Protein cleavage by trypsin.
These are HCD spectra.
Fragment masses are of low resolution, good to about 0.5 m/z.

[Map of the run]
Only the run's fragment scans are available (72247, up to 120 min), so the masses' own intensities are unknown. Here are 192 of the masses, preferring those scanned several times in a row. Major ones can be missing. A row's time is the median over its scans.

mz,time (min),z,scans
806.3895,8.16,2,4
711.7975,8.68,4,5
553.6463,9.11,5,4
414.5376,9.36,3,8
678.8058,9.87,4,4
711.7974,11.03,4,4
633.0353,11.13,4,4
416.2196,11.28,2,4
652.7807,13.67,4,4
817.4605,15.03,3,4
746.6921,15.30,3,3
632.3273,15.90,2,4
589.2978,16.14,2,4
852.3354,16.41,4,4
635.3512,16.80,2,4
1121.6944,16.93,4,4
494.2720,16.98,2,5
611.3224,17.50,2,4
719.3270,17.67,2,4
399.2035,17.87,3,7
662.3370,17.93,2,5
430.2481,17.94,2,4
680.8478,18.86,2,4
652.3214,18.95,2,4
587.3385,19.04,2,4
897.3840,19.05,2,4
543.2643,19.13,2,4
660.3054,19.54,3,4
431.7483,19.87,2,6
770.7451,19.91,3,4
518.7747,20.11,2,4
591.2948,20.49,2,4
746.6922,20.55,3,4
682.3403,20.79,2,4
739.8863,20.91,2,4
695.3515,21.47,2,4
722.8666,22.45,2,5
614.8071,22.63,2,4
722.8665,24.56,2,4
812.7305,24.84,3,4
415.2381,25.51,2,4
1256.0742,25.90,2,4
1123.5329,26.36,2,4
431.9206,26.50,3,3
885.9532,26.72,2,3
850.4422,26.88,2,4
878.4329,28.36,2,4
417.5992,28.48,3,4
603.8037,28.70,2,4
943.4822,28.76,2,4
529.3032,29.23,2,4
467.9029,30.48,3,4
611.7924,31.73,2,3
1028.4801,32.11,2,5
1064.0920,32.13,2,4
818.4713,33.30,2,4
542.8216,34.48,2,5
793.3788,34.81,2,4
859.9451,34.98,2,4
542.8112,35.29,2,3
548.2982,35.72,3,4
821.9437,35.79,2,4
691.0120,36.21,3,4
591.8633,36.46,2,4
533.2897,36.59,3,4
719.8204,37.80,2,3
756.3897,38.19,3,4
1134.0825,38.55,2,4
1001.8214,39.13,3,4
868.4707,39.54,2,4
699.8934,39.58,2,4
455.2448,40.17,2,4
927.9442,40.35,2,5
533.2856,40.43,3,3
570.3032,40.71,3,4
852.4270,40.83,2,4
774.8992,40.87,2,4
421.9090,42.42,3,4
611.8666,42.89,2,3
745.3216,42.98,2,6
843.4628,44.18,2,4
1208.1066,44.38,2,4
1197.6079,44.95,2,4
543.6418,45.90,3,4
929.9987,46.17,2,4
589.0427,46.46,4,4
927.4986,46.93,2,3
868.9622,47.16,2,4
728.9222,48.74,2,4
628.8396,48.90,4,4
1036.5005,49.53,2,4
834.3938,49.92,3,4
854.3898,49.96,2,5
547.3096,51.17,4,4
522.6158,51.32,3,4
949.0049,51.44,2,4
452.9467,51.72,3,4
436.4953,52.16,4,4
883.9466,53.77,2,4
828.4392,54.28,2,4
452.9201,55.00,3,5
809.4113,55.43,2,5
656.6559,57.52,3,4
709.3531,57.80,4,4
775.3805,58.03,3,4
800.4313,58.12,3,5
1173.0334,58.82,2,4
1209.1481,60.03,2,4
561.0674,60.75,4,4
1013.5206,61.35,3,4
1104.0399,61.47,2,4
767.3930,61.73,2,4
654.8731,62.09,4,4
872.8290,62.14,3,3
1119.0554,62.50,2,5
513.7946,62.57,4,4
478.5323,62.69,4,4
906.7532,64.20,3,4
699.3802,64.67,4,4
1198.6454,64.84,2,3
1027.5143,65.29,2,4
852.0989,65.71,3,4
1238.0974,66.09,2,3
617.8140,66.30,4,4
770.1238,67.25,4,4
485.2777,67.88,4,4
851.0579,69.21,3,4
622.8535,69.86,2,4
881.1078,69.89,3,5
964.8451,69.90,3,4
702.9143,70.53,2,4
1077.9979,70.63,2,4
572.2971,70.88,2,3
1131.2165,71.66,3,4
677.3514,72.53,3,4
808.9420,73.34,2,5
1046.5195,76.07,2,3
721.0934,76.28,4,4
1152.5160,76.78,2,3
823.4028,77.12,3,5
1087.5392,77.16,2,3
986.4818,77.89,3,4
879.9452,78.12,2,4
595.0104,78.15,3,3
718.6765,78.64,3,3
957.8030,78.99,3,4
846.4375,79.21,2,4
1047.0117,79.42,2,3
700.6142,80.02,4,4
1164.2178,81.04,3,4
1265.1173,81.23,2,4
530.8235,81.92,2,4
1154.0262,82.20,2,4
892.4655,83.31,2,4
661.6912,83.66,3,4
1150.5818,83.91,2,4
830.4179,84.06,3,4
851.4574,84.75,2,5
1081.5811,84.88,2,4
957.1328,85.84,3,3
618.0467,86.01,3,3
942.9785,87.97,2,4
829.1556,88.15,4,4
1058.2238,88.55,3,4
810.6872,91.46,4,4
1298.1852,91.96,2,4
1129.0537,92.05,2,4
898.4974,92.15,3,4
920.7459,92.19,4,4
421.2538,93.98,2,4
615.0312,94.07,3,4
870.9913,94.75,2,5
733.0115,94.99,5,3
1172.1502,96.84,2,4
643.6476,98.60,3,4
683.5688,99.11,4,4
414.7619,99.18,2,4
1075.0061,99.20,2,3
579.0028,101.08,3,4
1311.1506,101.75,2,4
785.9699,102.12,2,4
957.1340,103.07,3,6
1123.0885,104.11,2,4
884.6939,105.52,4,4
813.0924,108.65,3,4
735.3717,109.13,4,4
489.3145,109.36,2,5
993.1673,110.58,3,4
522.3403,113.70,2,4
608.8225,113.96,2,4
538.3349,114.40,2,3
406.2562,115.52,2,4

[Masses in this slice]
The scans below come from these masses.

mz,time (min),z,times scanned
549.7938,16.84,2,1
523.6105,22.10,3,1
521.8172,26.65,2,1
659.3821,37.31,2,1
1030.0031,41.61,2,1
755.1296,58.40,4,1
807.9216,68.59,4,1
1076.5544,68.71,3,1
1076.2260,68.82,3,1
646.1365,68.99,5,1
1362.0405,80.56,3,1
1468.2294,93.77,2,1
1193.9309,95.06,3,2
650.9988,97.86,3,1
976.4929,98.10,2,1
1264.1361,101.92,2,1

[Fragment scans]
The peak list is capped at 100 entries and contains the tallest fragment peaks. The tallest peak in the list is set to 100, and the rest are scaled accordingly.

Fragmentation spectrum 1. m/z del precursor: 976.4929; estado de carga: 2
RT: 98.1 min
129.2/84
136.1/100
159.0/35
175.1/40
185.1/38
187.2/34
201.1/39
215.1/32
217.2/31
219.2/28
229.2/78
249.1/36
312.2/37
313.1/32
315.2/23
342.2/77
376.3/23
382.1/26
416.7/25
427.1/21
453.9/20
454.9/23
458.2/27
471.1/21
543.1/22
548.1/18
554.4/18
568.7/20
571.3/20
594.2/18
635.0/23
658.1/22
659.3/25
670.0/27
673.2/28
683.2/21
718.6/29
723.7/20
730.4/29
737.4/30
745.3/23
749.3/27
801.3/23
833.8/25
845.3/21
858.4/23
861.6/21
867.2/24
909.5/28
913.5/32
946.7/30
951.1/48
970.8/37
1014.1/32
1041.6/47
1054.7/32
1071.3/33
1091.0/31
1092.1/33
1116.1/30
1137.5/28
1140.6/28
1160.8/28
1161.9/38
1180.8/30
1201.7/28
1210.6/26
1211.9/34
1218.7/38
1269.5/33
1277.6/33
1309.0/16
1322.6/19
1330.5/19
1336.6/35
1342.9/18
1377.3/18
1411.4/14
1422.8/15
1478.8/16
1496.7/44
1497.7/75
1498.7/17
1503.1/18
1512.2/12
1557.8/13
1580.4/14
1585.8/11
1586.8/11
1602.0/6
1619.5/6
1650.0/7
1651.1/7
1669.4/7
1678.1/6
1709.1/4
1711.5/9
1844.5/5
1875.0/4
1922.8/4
Ions assigned: 136.1 is Y immonium, 229.2 is b2, 342.2 is b3, 1496.7 is y12, 175.1 is y1, 201.1 is a2, 312.2 is y2, 1137.5 is y9, 659.3 is y5-H2O, 635.0 is y10++, 427.1 is y3, 1478.8 is y12-H2O
Match: VEILPMMYLALSYDHR picked at isotope +1
Est. probability: 99%
Other candidates: none close

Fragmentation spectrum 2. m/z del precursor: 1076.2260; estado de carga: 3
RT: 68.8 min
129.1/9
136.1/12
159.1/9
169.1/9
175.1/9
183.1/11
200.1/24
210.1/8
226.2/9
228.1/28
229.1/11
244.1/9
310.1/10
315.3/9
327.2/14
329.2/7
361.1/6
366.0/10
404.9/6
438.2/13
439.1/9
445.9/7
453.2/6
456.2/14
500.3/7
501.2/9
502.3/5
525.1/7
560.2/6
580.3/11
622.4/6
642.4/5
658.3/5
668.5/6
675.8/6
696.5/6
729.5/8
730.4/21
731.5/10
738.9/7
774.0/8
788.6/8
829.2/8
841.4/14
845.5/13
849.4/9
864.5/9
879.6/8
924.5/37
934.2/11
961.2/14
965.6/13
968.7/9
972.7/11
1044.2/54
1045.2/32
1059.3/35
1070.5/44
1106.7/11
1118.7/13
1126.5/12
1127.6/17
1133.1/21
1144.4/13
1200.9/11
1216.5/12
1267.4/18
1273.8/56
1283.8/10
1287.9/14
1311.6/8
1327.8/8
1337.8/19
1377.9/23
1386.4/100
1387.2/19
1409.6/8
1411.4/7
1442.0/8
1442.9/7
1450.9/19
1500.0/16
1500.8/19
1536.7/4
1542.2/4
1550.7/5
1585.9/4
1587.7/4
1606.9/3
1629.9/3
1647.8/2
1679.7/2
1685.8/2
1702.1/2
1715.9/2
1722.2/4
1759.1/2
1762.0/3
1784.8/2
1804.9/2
Ions assigned: 1386.4 is y27++, 1273.8 is y24++, 1070.5 is precursor-H2O+++, 924.5 is y27+++, 228.1 is b2, 200.1 is a2, 730.4 is y6, 1133.1 is y21++, 1450.9 is y28++, 1337.8 is y26++ or b14-NH3, 456.2 is b4, 327.2 is b3, 845.5 is y7, 438.2 is b4-H2O, 972.7 is y18++, 1283.8 is b13, 310.1 is b3-NH3, 366.0 is y6++, 731.5 is y6 iso1, 849.4 is b9, 175.1 is y1, 210.1 is b2-H2O, 1327.8 is y12-H2O, 879.6 is y16++, 642.4 is b13++, 1606.9 is b16
Match: QVVEPGAPALHAIADHFGANMIAADGTLQRR
Est. probability: 90%
Other candidates: none close

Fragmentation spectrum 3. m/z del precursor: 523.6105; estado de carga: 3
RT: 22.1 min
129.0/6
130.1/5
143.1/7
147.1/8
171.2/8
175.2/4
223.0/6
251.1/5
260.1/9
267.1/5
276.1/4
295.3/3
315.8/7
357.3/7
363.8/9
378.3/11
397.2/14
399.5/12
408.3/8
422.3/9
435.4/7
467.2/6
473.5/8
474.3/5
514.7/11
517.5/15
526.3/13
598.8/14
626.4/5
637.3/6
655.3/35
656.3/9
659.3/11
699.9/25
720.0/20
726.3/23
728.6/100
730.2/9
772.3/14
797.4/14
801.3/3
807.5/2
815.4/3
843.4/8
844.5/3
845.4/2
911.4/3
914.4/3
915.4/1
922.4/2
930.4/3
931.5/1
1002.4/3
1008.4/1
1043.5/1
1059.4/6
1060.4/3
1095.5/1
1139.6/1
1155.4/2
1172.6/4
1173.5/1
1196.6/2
Ions assigned: 728.6 is y13++, 655.3 is y5, 699.9 is y12++, 726.3 is y6, 517.5 is precursor-H2O+++, 772.3 is b7, 797.4 is y7, 397.2 is y3, 526.3 is y4, 399.5 is y7++, 422.3 is b8++, 363.8 is y6++, 656.3 is y5 iso1, 260.1 is y2, 171.2 is b2, 843.4 is b8, 147.1 is y1, 143.1 is a2, 637.3 is y5-H2O, 129.0 is y1-H2O, 626.4 is y11++, 1172.6 is b11, 911.4 is y8, 914.4 is b9, 844.5 is b8 iso1, 1043.5 is b10, 1173.5 is b11 iso1, 915.4 is b9 iso1, 1095.5 is y10, 1008.4 is y9
Match: LGFRSPNAAEEHLK
Est. probability: 99%
Other candidates: none close

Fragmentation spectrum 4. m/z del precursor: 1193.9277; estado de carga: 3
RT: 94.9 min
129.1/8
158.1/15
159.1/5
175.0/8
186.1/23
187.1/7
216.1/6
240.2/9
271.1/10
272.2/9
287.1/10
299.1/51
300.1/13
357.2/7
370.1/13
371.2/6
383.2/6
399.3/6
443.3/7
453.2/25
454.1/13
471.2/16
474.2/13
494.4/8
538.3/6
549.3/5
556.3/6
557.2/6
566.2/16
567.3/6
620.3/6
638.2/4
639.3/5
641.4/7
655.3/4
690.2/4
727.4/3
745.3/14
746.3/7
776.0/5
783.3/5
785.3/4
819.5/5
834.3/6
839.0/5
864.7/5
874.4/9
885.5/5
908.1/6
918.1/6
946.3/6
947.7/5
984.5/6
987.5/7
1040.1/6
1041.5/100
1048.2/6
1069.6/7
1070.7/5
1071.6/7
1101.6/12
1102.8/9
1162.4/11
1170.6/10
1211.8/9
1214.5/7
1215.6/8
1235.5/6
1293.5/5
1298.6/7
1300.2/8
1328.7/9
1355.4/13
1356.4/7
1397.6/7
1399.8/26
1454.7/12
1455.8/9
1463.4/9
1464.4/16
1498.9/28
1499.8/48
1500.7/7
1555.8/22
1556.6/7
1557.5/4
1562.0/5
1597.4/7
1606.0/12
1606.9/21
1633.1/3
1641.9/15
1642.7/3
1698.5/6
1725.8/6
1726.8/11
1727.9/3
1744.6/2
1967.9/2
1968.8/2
Ions assigned: 299.1 is b3, 1498.9 is y28++, 453.2 is b5-H2O, 186.1 is b2, 1555.8 is y29++, 566.2 is b6-H2O, 471.2 is b5, 158.1 is a2, 745.3 is y7, 474.2 is y4, 370.1 is b4, 1101.6 is y10, 1606.0 is y30++, 1726.8 is b17, 1170.6 is y22++, 271.1 is a3, 1463.4 is y27++, 1102.8 is y10 iso1, 874.4 is y8, 746.3 is y7 iso1, 987.5 is y9, 1214.5 is y11, 1069.6 is b21++, 1725.8 is y16, 984.5 is y18++, 783.3 is b8, 638.2 is b7-NH3, 655.3 is b7, 727.4 is y7-H2O, 1727.9 is b17 iso1, 1967.9 is y18, 1968.8 is y18 iso1
Match: NALATIAQAQEESLGDNKPADDLLNLEGVDRDLA
Est. probability: 99%
Other candidates: none close

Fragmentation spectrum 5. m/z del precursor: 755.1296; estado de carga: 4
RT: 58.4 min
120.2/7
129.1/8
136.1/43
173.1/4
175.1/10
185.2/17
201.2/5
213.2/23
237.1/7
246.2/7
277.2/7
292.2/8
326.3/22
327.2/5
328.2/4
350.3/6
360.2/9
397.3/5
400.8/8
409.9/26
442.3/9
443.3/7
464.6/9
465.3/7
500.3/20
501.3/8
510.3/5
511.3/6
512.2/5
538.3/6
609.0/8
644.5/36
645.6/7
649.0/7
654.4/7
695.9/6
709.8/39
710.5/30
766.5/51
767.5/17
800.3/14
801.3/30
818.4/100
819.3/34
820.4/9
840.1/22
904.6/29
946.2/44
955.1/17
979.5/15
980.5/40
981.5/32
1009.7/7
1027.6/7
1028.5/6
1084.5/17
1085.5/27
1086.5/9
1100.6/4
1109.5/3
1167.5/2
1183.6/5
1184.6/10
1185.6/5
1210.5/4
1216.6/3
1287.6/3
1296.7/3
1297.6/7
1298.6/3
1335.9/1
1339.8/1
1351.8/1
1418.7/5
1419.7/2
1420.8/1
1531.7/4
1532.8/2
Ions assigned: 818.4 is y8, 766.5 is b14++ or b20+++, 946.2 is y9 or b17-H2O++, 136.1 is Y immonium, 709.8 is b13++, 644.5 is b12++, 819.3 is y8 iso1, 801.3 is y8-NH3, 904.6 is b16++, 1085.5 is b10-H2O, 409.9 is y8++, 213.2 is b2, 840.1 is b15++, 955.1 is b17++, 185.2 is a2, 800.3 is y14++ or y8-H2O, 175.1 is y1, 609.0 is b11++, 120.2 is F immonium, 1027.6 is b18-H2O++, 350.3 is b3, 1418.7 is b13, 1210.5 is y11, 1531.7 is b14, 1100.6 is b19++, 1109.5 is y10, 1287.6 is b12, 1216.6 is b11, 1419.7 is b13 iso1, 1532.8 is b14 iso1
Match: LVHNGNPNRTLAMIFETYQPGTTTGER
Est. probability: 99%
Other candidates: none close

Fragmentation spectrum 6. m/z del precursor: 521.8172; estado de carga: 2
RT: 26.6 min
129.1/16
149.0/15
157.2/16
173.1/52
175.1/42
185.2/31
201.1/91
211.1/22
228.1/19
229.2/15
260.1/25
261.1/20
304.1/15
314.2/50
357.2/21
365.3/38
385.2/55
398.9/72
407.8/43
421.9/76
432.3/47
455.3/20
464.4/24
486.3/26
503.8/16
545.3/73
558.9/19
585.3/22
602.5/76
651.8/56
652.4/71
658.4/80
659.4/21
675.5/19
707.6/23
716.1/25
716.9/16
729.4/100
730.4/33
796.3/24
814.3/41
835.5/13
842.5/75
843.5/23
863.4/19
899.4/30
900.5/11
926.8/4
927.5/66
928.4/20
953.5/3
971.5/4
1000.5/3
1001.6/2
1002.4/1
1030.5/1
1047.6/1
Ions assigned: 729.4 is y6, 201.1 is b2, 658.4 is y5, 421.9 is y7++, 842.5 is y7, 545.3 is y4, 385.2 is b4, 173.1 is a2, 314.2 is b3, 432.3 is y3, 175.1 is y1, 365.3 is y6++, 730.4 is y6 iso1, 486.3 is y8++, 843.5 is y7 iso1, 659.4 is y5 iso1, 357.2 is a4, 157.2 is y1-H2O, 304.1 is y2, 971.5 is y8, 953.5 is y8-H2O
Match: AELALLKER
Est. probability: 99%
Other candidates: none close

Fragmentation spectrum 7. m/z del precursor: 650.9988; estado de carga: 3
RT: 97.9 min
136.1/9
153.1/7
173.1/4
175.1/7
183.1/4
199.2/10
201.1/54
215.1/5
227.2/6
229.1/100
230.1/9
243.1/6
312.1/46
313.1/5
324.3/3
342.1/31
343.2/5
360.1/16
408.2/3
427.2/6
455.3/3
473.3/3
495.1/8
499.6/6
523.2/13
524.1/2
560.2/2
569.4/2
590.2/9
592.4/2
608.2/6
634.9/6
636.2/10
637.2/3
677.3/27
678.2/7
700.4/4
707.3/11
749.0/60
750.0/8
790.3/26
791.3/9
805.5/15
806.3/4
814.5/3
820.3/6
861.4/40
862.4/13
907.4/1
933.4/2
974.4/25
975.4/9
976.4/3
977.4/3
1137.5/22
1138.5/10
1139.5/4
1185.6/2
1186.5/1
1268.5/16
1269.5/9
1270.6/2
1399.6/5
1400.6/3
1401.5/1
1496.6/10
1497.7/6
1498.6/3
Ions assigned: 229.1 is b2, 749.0 is y12++, 201.1 is a2, 312.1 is y2, 861.4 is y7, 342.1 is b3, 677.3 is y5, 790.3 is y6, 974.4 is y8, 1137.5 is y9, 1268.5 is y10, 805.5 is y13++, 862.4 is y7 iso1, 1138.5 is y9 iso1, 1496.6 is y12, 590.2 is y4, 136.1 is Y immonium, 975.4 is y8 iso1, 791.3 is y6 iso1, 1269.5 is y10 iso1, 175.1 is y1, 678.2 is y5 iso1, 634.9 is y10++, 427.2 is y3, 1497.7 is y12 iso1, 820.3 is b14++, 1399.6 is y11, 700.4 is y11++, 814.5 is b7, 1400.6 is y11 iso1, 455.3 is b4, 560.2 is y9-H2O++
Match: VEILPMMYLALSYDHR
Est. probability: 99%
Other candidates: none close

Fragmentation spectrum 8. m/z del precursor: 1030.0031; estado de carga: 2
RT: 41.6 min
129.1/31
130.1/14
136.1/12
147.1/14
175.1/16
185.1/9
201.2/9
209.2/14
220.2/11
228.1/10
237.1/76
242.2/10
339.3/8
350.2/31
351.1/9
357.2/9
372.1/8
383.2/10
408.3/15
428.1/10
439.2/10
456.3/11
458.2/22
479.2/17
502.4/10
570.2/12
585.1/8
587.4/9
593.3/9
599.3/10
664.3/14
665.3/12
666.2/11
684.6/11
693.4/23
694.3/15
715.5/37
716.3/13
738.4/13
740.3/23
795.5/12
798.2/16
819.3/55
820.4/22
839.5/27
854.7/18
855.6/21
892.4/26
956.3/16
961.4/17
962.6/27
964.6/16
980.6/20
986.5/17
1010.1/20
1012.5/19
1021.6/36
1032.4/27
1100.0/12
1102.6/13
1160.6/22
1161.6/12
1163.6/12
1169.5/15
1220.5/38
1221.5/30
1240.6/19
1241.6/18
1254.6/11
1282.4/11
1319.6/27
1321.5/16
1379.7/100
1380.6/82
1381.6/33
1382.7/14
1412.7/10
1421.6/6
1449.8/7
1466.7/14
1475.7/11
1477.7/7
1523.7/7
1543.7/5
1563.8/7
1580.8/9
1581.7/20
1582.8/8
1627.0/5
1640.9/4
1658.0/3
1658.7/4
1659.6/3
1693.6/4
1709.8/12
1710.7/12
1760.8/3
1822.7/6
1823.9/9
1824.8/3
Ions assigned: 237.1 is b2, 819.3 is y9, 1220.5 is y14, 350.2 is b3, 1221.5 is y14 iso1, 1319.6 is y15, 839.5 is b8, 1032.4 is y12, 740.3 is b7, 820.4 is y9 iso1, 855.6 is y19++, 980.6 is y21++, 1240.6 is b13, 1241.6 is b13 iso1, 961.4 is y11, 479.2 is b4, 175.1 is y1, 1169.5 is b12, 209.2 is a2, 1466.7 is y16, 1163.6 is y13, 1709.8 is y19, 1710.7 is y19 iso1, 593.3 is b6, 1580.8 is y18, 351.1 is b3 iso1, 1523.7 is y17, 1822.7 is y20
Match: VHLEGGFVGMAAAPSGASTGSR
Est. probability: 99%
Other candidates: none close

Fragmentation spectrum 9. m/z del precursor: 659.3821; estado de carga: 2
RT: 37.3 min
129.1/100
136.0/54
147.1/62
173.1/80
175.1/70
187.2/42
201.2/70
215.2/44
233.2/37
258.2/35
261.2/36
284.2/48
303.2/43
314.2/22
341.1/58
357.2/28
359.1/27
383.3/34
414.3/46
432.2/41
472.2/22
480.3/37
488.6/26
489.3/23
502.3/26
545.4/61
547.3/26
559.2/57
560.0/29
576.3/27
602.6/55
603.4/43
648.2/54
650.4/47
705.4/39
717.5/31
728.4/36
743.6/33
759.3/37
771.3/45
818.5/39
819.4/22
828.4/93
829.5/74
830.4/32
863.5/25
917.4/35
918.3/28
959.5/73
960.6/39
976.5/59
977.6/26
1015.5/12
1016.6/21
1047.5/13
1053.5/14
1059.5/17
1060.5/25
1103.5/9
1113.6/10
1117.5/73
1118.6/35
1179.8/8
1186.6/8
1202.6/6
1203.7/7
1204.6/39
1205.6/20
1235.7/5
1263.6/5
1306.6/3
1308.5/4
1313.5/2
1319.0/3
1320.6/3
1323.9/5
Ions assigned: 828.4 is y7, 173.1 is a2, 1117.5 is y10, 959.5 is y8, 201.2 is b2, 175.1 is y1, 545.4 is y4, 341.1 is b4-H2O, 559.2 is y10++, 650.4 is precursor-H2O++, 771.3 is y6, 303.2 is y2, 432.2 is y3, 960.6 is y8 iso1, 1204.6 is y11, 480.3 is y8++, 258.2 is b3, 1118.6 is y10 iso1, 359.1 is b4, 547.3 is b6, 1060.5 is y9, 472.2 is b5-H2O, 1205.6 is y11 iso1, 1015.5 is b10, 1186.6 is y11-H2O
Match: ISGTMGILLEKR
Est. probability: 99%
Other candidates: none close

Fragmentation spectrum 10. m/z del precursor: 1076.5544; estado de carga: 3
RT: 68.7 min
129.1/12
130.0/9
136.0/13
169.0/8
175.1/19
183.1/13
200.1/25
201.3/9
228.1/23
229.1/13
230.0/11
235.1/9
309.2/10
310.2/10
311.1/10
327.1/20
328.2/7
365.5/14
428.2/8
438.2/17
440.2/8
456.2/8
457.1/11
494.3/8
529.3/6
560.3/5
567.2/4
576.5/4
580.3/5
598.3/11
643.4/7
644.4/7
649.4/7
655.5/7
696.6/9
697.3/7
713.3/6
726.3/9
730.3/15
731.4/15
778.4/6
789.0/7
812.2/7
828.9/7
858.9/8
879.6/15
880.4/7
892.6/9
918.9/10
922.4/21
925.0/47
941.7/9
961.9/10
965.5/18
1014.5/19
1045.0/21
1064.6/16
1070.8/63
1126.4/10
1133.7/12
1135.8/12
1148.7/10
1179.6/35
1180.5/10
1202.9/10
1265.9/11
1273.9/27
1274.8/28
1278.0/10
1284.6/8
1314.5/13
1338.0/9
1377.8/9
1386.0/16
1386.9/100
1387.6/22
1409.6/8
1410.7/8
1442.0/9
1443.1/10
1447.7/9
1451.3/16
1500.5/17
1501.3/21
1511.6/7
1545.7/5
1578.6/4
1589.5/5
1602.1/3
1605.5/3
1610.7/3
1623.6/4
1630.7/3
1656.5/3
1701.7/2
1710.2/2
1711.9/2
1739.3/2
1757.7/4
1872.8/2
Ions assigned: 925.0 is y27+++, 1273.9 is y24++, 200.1 is a2, 228.1 is b2, 327.1 is b3, 175.1 is y1, 1500.5 is y29++, 438.2 is b4-H2O, 1386.0 is y27++, 730.3 is y6, 879.6 is y16++, 1278.0 is b26++, 309.2 is b3-H2O, 1338.0 is y26++, 941.7 is b19++, 494.3 is y9++, 456.2 is b4, 428.2 is a4, 655.5 is y5-H2O, 713.3 is y6-NH3, 778.4 is b8, 1757.7 is y16, 1872.8 is y17
Match: QVVEPGAPALHAIADHFGANMIAADGTLQRR picked at isotope +1
Est. probability: 30%
Other candidates: QVVEPGAPALHAIADHFGAN[Deamidated]MIAADGTLQRR 25%; other 45%

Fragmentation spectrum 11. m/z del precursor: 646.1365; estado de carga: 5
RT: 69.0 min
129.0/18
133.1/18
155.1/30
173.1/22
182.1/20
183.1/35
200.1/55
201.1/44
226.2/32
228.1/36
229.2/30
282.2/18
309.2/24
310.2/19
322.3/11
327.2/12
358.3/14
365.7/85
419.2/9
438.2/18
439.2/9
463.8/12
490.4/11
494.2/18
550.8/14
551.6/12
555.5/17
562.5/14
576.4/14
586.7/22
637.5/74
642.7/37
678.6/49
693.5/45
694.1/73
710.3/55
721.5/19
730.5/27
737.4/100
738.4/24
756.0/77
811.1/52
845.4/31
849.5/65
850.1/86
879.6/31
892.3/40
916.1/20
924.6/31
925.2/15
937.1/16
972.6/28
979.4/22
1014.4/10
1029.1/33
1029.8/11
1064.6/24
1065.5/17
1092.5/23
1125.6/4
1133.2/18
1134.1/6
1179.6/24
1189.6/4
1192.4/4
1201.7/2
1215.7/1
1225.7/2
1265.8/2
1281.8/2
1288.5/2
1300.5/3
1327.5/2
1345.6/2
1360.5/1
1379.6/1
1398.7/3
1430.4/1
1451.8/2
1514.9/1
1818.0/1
The same neutral mass as scan 2, at another charge and at about the same time. Shared peaks include scan 2's b9, y6, y6++, y7, y16++, y18++, y21++ and y27+++.
Ions assigned: 737.4 is y14++, 365.7 is y6++, 756.0 is y21+++, 849.5 is b9, 200.1 is a2, 710.3 is y20+++, 811.1 is y15++, 892.3 is y26+++, 228.1 is b2, 1029.1 is y19++, 924.6 is y27+++, 879.6 is y16++, 845.4 is y7, 972.6 is y18++, 730.5 is y6, 309.2 is b3-H2O, 586.7 is y16+++, 494.2 is y9++, 1133.2 is y21++, 438.2 is b4-H2O, 937.1 is y17++, 550.8 is y10++ or b11++, 327.2 is b3, 1189.6 is y22++, 1398.7 is y13-H2O, 1265.8 is b13-H2O
Match: QVVEPGAPALHAIADHFGANMIAADGTLQRR
Est. probability: 99%
Other candidates: none close

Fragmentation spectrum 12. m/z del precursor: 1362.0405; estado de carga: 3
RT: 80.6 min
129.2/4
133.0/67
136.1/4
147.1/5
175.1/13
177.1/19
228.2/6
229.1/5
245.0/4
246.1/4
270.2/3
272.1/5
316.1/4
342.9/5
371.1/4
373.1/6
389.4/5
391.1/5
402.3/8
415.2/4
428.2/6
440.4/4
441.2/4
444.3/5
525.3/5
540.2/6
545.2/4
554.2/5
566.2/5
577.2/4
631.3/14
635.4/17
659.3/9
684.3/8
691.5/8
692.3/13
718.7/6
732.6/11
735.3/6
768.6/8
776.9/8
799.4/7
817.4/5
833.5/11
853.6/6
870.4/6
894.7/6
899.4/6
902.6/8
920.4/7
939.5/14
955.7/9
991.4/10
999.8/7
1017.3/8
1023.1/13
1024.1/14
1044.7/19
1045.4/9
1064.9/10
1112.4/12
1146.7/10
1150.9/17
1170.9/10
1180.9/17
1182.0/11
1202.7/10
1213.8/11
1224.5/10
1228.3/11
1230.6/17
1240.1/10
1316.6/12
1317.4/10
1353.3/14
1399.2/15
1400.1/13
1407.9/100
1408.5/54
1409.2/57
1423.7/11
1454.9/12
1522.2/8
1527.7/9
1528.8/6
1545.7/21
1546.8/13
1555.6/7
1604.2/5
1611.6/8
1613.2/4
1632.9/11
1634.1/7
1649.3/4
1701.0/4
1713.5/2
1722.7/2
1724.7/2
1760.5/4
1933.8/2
Ions assigned: none made
Match: no reliable match

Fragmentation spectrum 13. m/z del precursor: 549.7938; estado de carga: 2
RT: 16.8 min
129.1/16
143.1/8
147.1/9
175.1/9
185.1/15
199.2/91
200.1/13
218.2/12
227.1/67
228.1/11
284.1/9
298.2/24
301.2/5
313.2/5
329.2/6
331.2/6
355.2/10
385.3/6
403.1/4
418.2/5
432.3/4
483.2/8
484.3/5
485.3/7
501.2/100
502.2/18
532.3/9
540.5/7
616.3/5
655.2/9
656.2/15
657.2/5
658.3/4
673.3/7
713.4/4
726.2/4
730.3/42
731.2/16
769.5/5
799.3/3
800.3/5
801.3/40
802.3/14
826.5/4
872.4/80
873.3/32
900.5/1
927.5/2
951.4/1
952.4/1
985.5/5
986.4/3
Ions assigned: 501.2 is y5, 199.2 is a2, 872.4 is y10, 227.1 is b2, 730.3 is y8, 801.3 is y9, 873.3 is y10 iso1, 298.2 is b3, 502.2 is y5 iso1, 731.2 is y8 iso1, 129.1 is y1-H2O, 656.2 is y7-NH3, 802.3 is y9 iso1, 218.2 is y2, 655.2 is y7-H2O, 147.1 is y1, 483.2 is b6, 673.3 is y7, 329.2 is y3-H2O, 985.5 is y11, 616.3 is y6, 657.2 is y7-NH3 iso1, 986.4 is y11 iso1, 952.4 is b11
Match: ILAAGGDPGEAK
Est. probability: 99%
Other candidates: none close

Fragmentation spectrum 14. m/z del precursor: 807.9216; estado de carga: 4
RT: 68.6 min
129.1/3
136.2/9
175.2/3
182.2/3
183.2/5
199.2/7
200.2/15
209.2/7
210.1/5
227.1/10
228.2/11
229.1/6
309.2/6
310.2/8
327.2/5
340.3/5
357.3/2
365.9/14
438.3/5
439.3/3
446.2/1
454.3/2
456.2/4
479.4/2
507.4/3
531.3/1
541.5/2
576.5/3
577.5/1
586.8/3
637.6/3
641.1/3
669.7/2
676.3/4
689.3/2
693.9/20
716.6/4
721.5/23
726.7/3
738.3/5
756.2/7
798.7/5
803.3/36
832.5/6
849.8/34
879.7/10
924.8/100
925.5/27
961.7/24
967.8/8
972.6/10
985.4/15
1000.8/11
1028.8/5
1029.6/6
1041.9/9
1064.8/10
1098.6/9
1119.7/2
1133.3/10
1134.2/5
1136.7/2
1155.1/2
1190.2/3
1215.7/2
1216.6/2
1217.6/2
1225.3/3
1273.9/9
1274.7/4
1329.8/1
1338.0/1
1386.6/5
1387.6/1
Ions assigned: 924.8 is y27+++, 849.8 is y24+++, 961.7 is y28-H2O+++, 200.2 is a2, 365.9 is y6++, 228.2 is b2, 1000.8 is y29+++, 1133.3 is y21++, 972.6 is y18++, 879.7 is y16++, 1064.8 is y20++, 1273.9 is y24++, 967.8 is y28+++, 310.2 is b3-NH3, 832.5 is b9-NH3, 309.2 is b3-H2O, 438.3 is b4-H2O, 327.2 is b3, 456.2 is b4, 586.8 is y16+++, 175.2 is y1, 1225.3 is y23++
Match: QVVEPGAPALHAIADHFGANMIAADGTLQRR picked at isotope +2
Est. probability: 80%
Other candidates: QVVEPGAPALHAIADHFGAN[Deamidated]MIAADGTLQRR picked at isotope +1 5%; other 15%

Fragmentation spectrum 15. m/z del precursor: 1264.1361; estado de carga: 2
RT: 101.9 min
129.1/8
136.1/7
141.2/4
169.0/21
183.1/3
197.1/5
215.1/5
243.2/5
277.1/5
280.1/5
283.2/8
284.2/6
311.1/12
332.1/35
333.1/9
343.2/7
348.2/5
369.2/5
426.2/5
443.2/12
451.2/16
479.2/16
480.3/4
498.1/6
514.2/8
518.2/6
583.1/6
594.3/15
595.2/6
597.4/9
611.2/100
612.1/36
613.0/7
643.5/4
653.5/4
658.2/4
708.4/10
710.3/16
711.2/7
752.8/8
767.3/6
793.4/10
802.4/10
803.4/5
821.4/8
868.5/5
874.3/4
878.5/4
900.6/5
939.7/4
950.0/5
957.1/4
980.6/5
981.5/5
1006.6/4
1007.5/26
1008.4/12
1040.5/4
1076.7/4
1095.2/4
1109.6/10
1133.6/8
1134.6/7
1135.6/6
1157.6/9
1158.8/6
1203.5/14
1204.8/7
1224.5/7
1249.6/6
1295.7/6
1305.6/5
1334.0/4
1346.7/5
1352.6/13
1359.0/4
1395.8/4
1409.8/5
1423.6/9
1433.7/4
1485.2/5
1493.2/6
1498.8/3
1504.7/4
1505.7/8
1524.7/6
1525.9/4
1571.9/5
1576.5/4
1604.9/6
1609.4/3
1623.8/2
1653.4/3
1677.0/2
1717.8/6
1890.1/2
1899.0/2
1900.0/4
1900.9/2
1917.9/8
Ions assigned: 611.2 is y5, 612.1 is y5 iso1, 1007.5 is b9, 710.3 is y6, 594.3 is y5-NH3, 1203.5 is b11, 1008.4 is b9 iso1, 443.2 is y3, 802.4 is b15++, 793.4 is a7 or y7-H2O, 708.4 is b6, 1423.6 is y13, 821.4 is b7, 752.8 is b14++, 514.2 is y4, 283.2 is b3-H2O, 136.1 is Y immonium, 711.2 is y6 iso1, 595.2 is y5-NH3 iso1, 280.1 is y2, 426.2 is y3-NH3, 1433.7 is b13, 1504.7 is b14, 878.5 is b8, 1006.6 is y9-NH3, 1900.0 is b18-NH3, 1899.0 is b18-H2O, 1900.9 is b18-NH3 iso1
Match: KTAEDYLGEPVTEAVITVPAYFN
Est. probability: 99%
Other candidates: none close

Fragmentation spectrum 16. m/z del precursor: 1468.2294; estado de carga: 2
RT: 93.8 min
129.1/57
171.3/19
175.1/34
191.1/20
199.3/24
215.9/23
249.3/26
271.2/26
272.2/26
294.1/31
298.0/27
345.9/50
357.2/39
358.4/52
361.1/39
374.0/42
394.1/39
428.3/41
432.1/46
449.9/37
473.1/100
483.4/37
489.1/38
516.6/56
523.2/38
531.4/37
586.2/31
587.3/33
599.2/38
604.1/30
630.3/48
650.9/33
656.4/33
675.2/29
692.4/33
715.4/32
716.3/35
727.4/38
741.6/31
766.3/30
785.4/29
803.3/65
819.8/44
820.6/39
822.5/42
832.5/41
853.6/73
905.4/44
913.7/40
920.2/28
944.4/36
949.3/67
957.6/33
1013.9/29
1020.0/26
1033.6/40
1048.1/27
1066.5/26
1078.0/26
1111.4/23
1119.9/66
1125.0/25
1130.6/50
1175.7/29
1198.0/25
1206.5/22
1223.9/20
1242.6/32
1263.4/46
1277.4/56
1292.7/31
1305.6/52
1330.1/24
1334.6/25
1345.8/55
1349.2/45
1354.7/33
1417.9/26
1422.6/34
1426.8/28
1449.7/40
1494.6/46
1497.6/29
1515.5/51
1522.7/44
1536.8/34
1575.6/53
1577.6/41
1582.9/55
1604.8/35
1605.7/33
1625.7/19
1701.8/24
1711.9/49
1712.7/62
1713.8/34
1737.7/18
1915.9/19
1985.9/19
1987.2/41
Ions assigned: 473.1 is y4, 949.3 is b9, 374.0 is y3, 1604.8 is y13, 175.1 is y1, 1605.7 is y13 iso1, 1354.7 is y11, 587.3 is b6, 715.4 is b7, 586.2 is y5, 785.4 is b8-NH3, 1334.6 is y23++, 1111.4 is y9, 1985.9 is y17
Match: GPLTFAQSFPANVSYNEYQYAIVQAR picked at isotope +1
Est. probability: 95%
Other candidates: none close

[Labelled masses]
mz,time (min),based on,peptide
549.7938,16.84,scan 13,ILAAGGDPGEAK
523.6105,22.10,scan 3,LGFRSPNAAEEHLK
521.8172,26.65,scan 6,AELALLKER
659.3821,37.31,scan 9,ISGTMGILLEKR
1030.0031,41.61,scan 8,VHLEGGFVGMAAAPSGASTGSR
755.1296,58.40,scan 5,LVHNGNPNRTLAMIFETYQPGTTTGER
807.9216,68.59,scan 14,QVVEPGAPALHAIADHFGANMIAADGTLQRR picked at isotope +2 (uncertain)
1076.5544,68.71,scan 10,QVVEPGAPALHAIADHFGANMIAADGTLQRR picked at isotope +1 (only a guess)
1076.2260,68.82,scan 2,QVVEPGAPALHAIADHFGANMIAADGTLQRR
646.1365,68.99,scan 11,QVVEPGAPALHAIADHFGANMIAADGTLQRR
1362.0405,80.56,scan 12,unlabelled
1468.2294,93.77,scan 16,GPLTFAQSFPANVSYNEYQYAIVQAR picked at isotope +1
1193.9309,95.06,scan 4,NALATIAQAQEESLGDNKPADDLLNLEGVDRDLA
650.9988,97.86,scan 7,VEILPMMYLALSYDHR
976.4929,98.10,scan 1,VEILPMMYLALSYDHR picked at isotope +1
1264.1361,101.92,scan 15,KTAEDYLGEPVTEAVITVPAYFN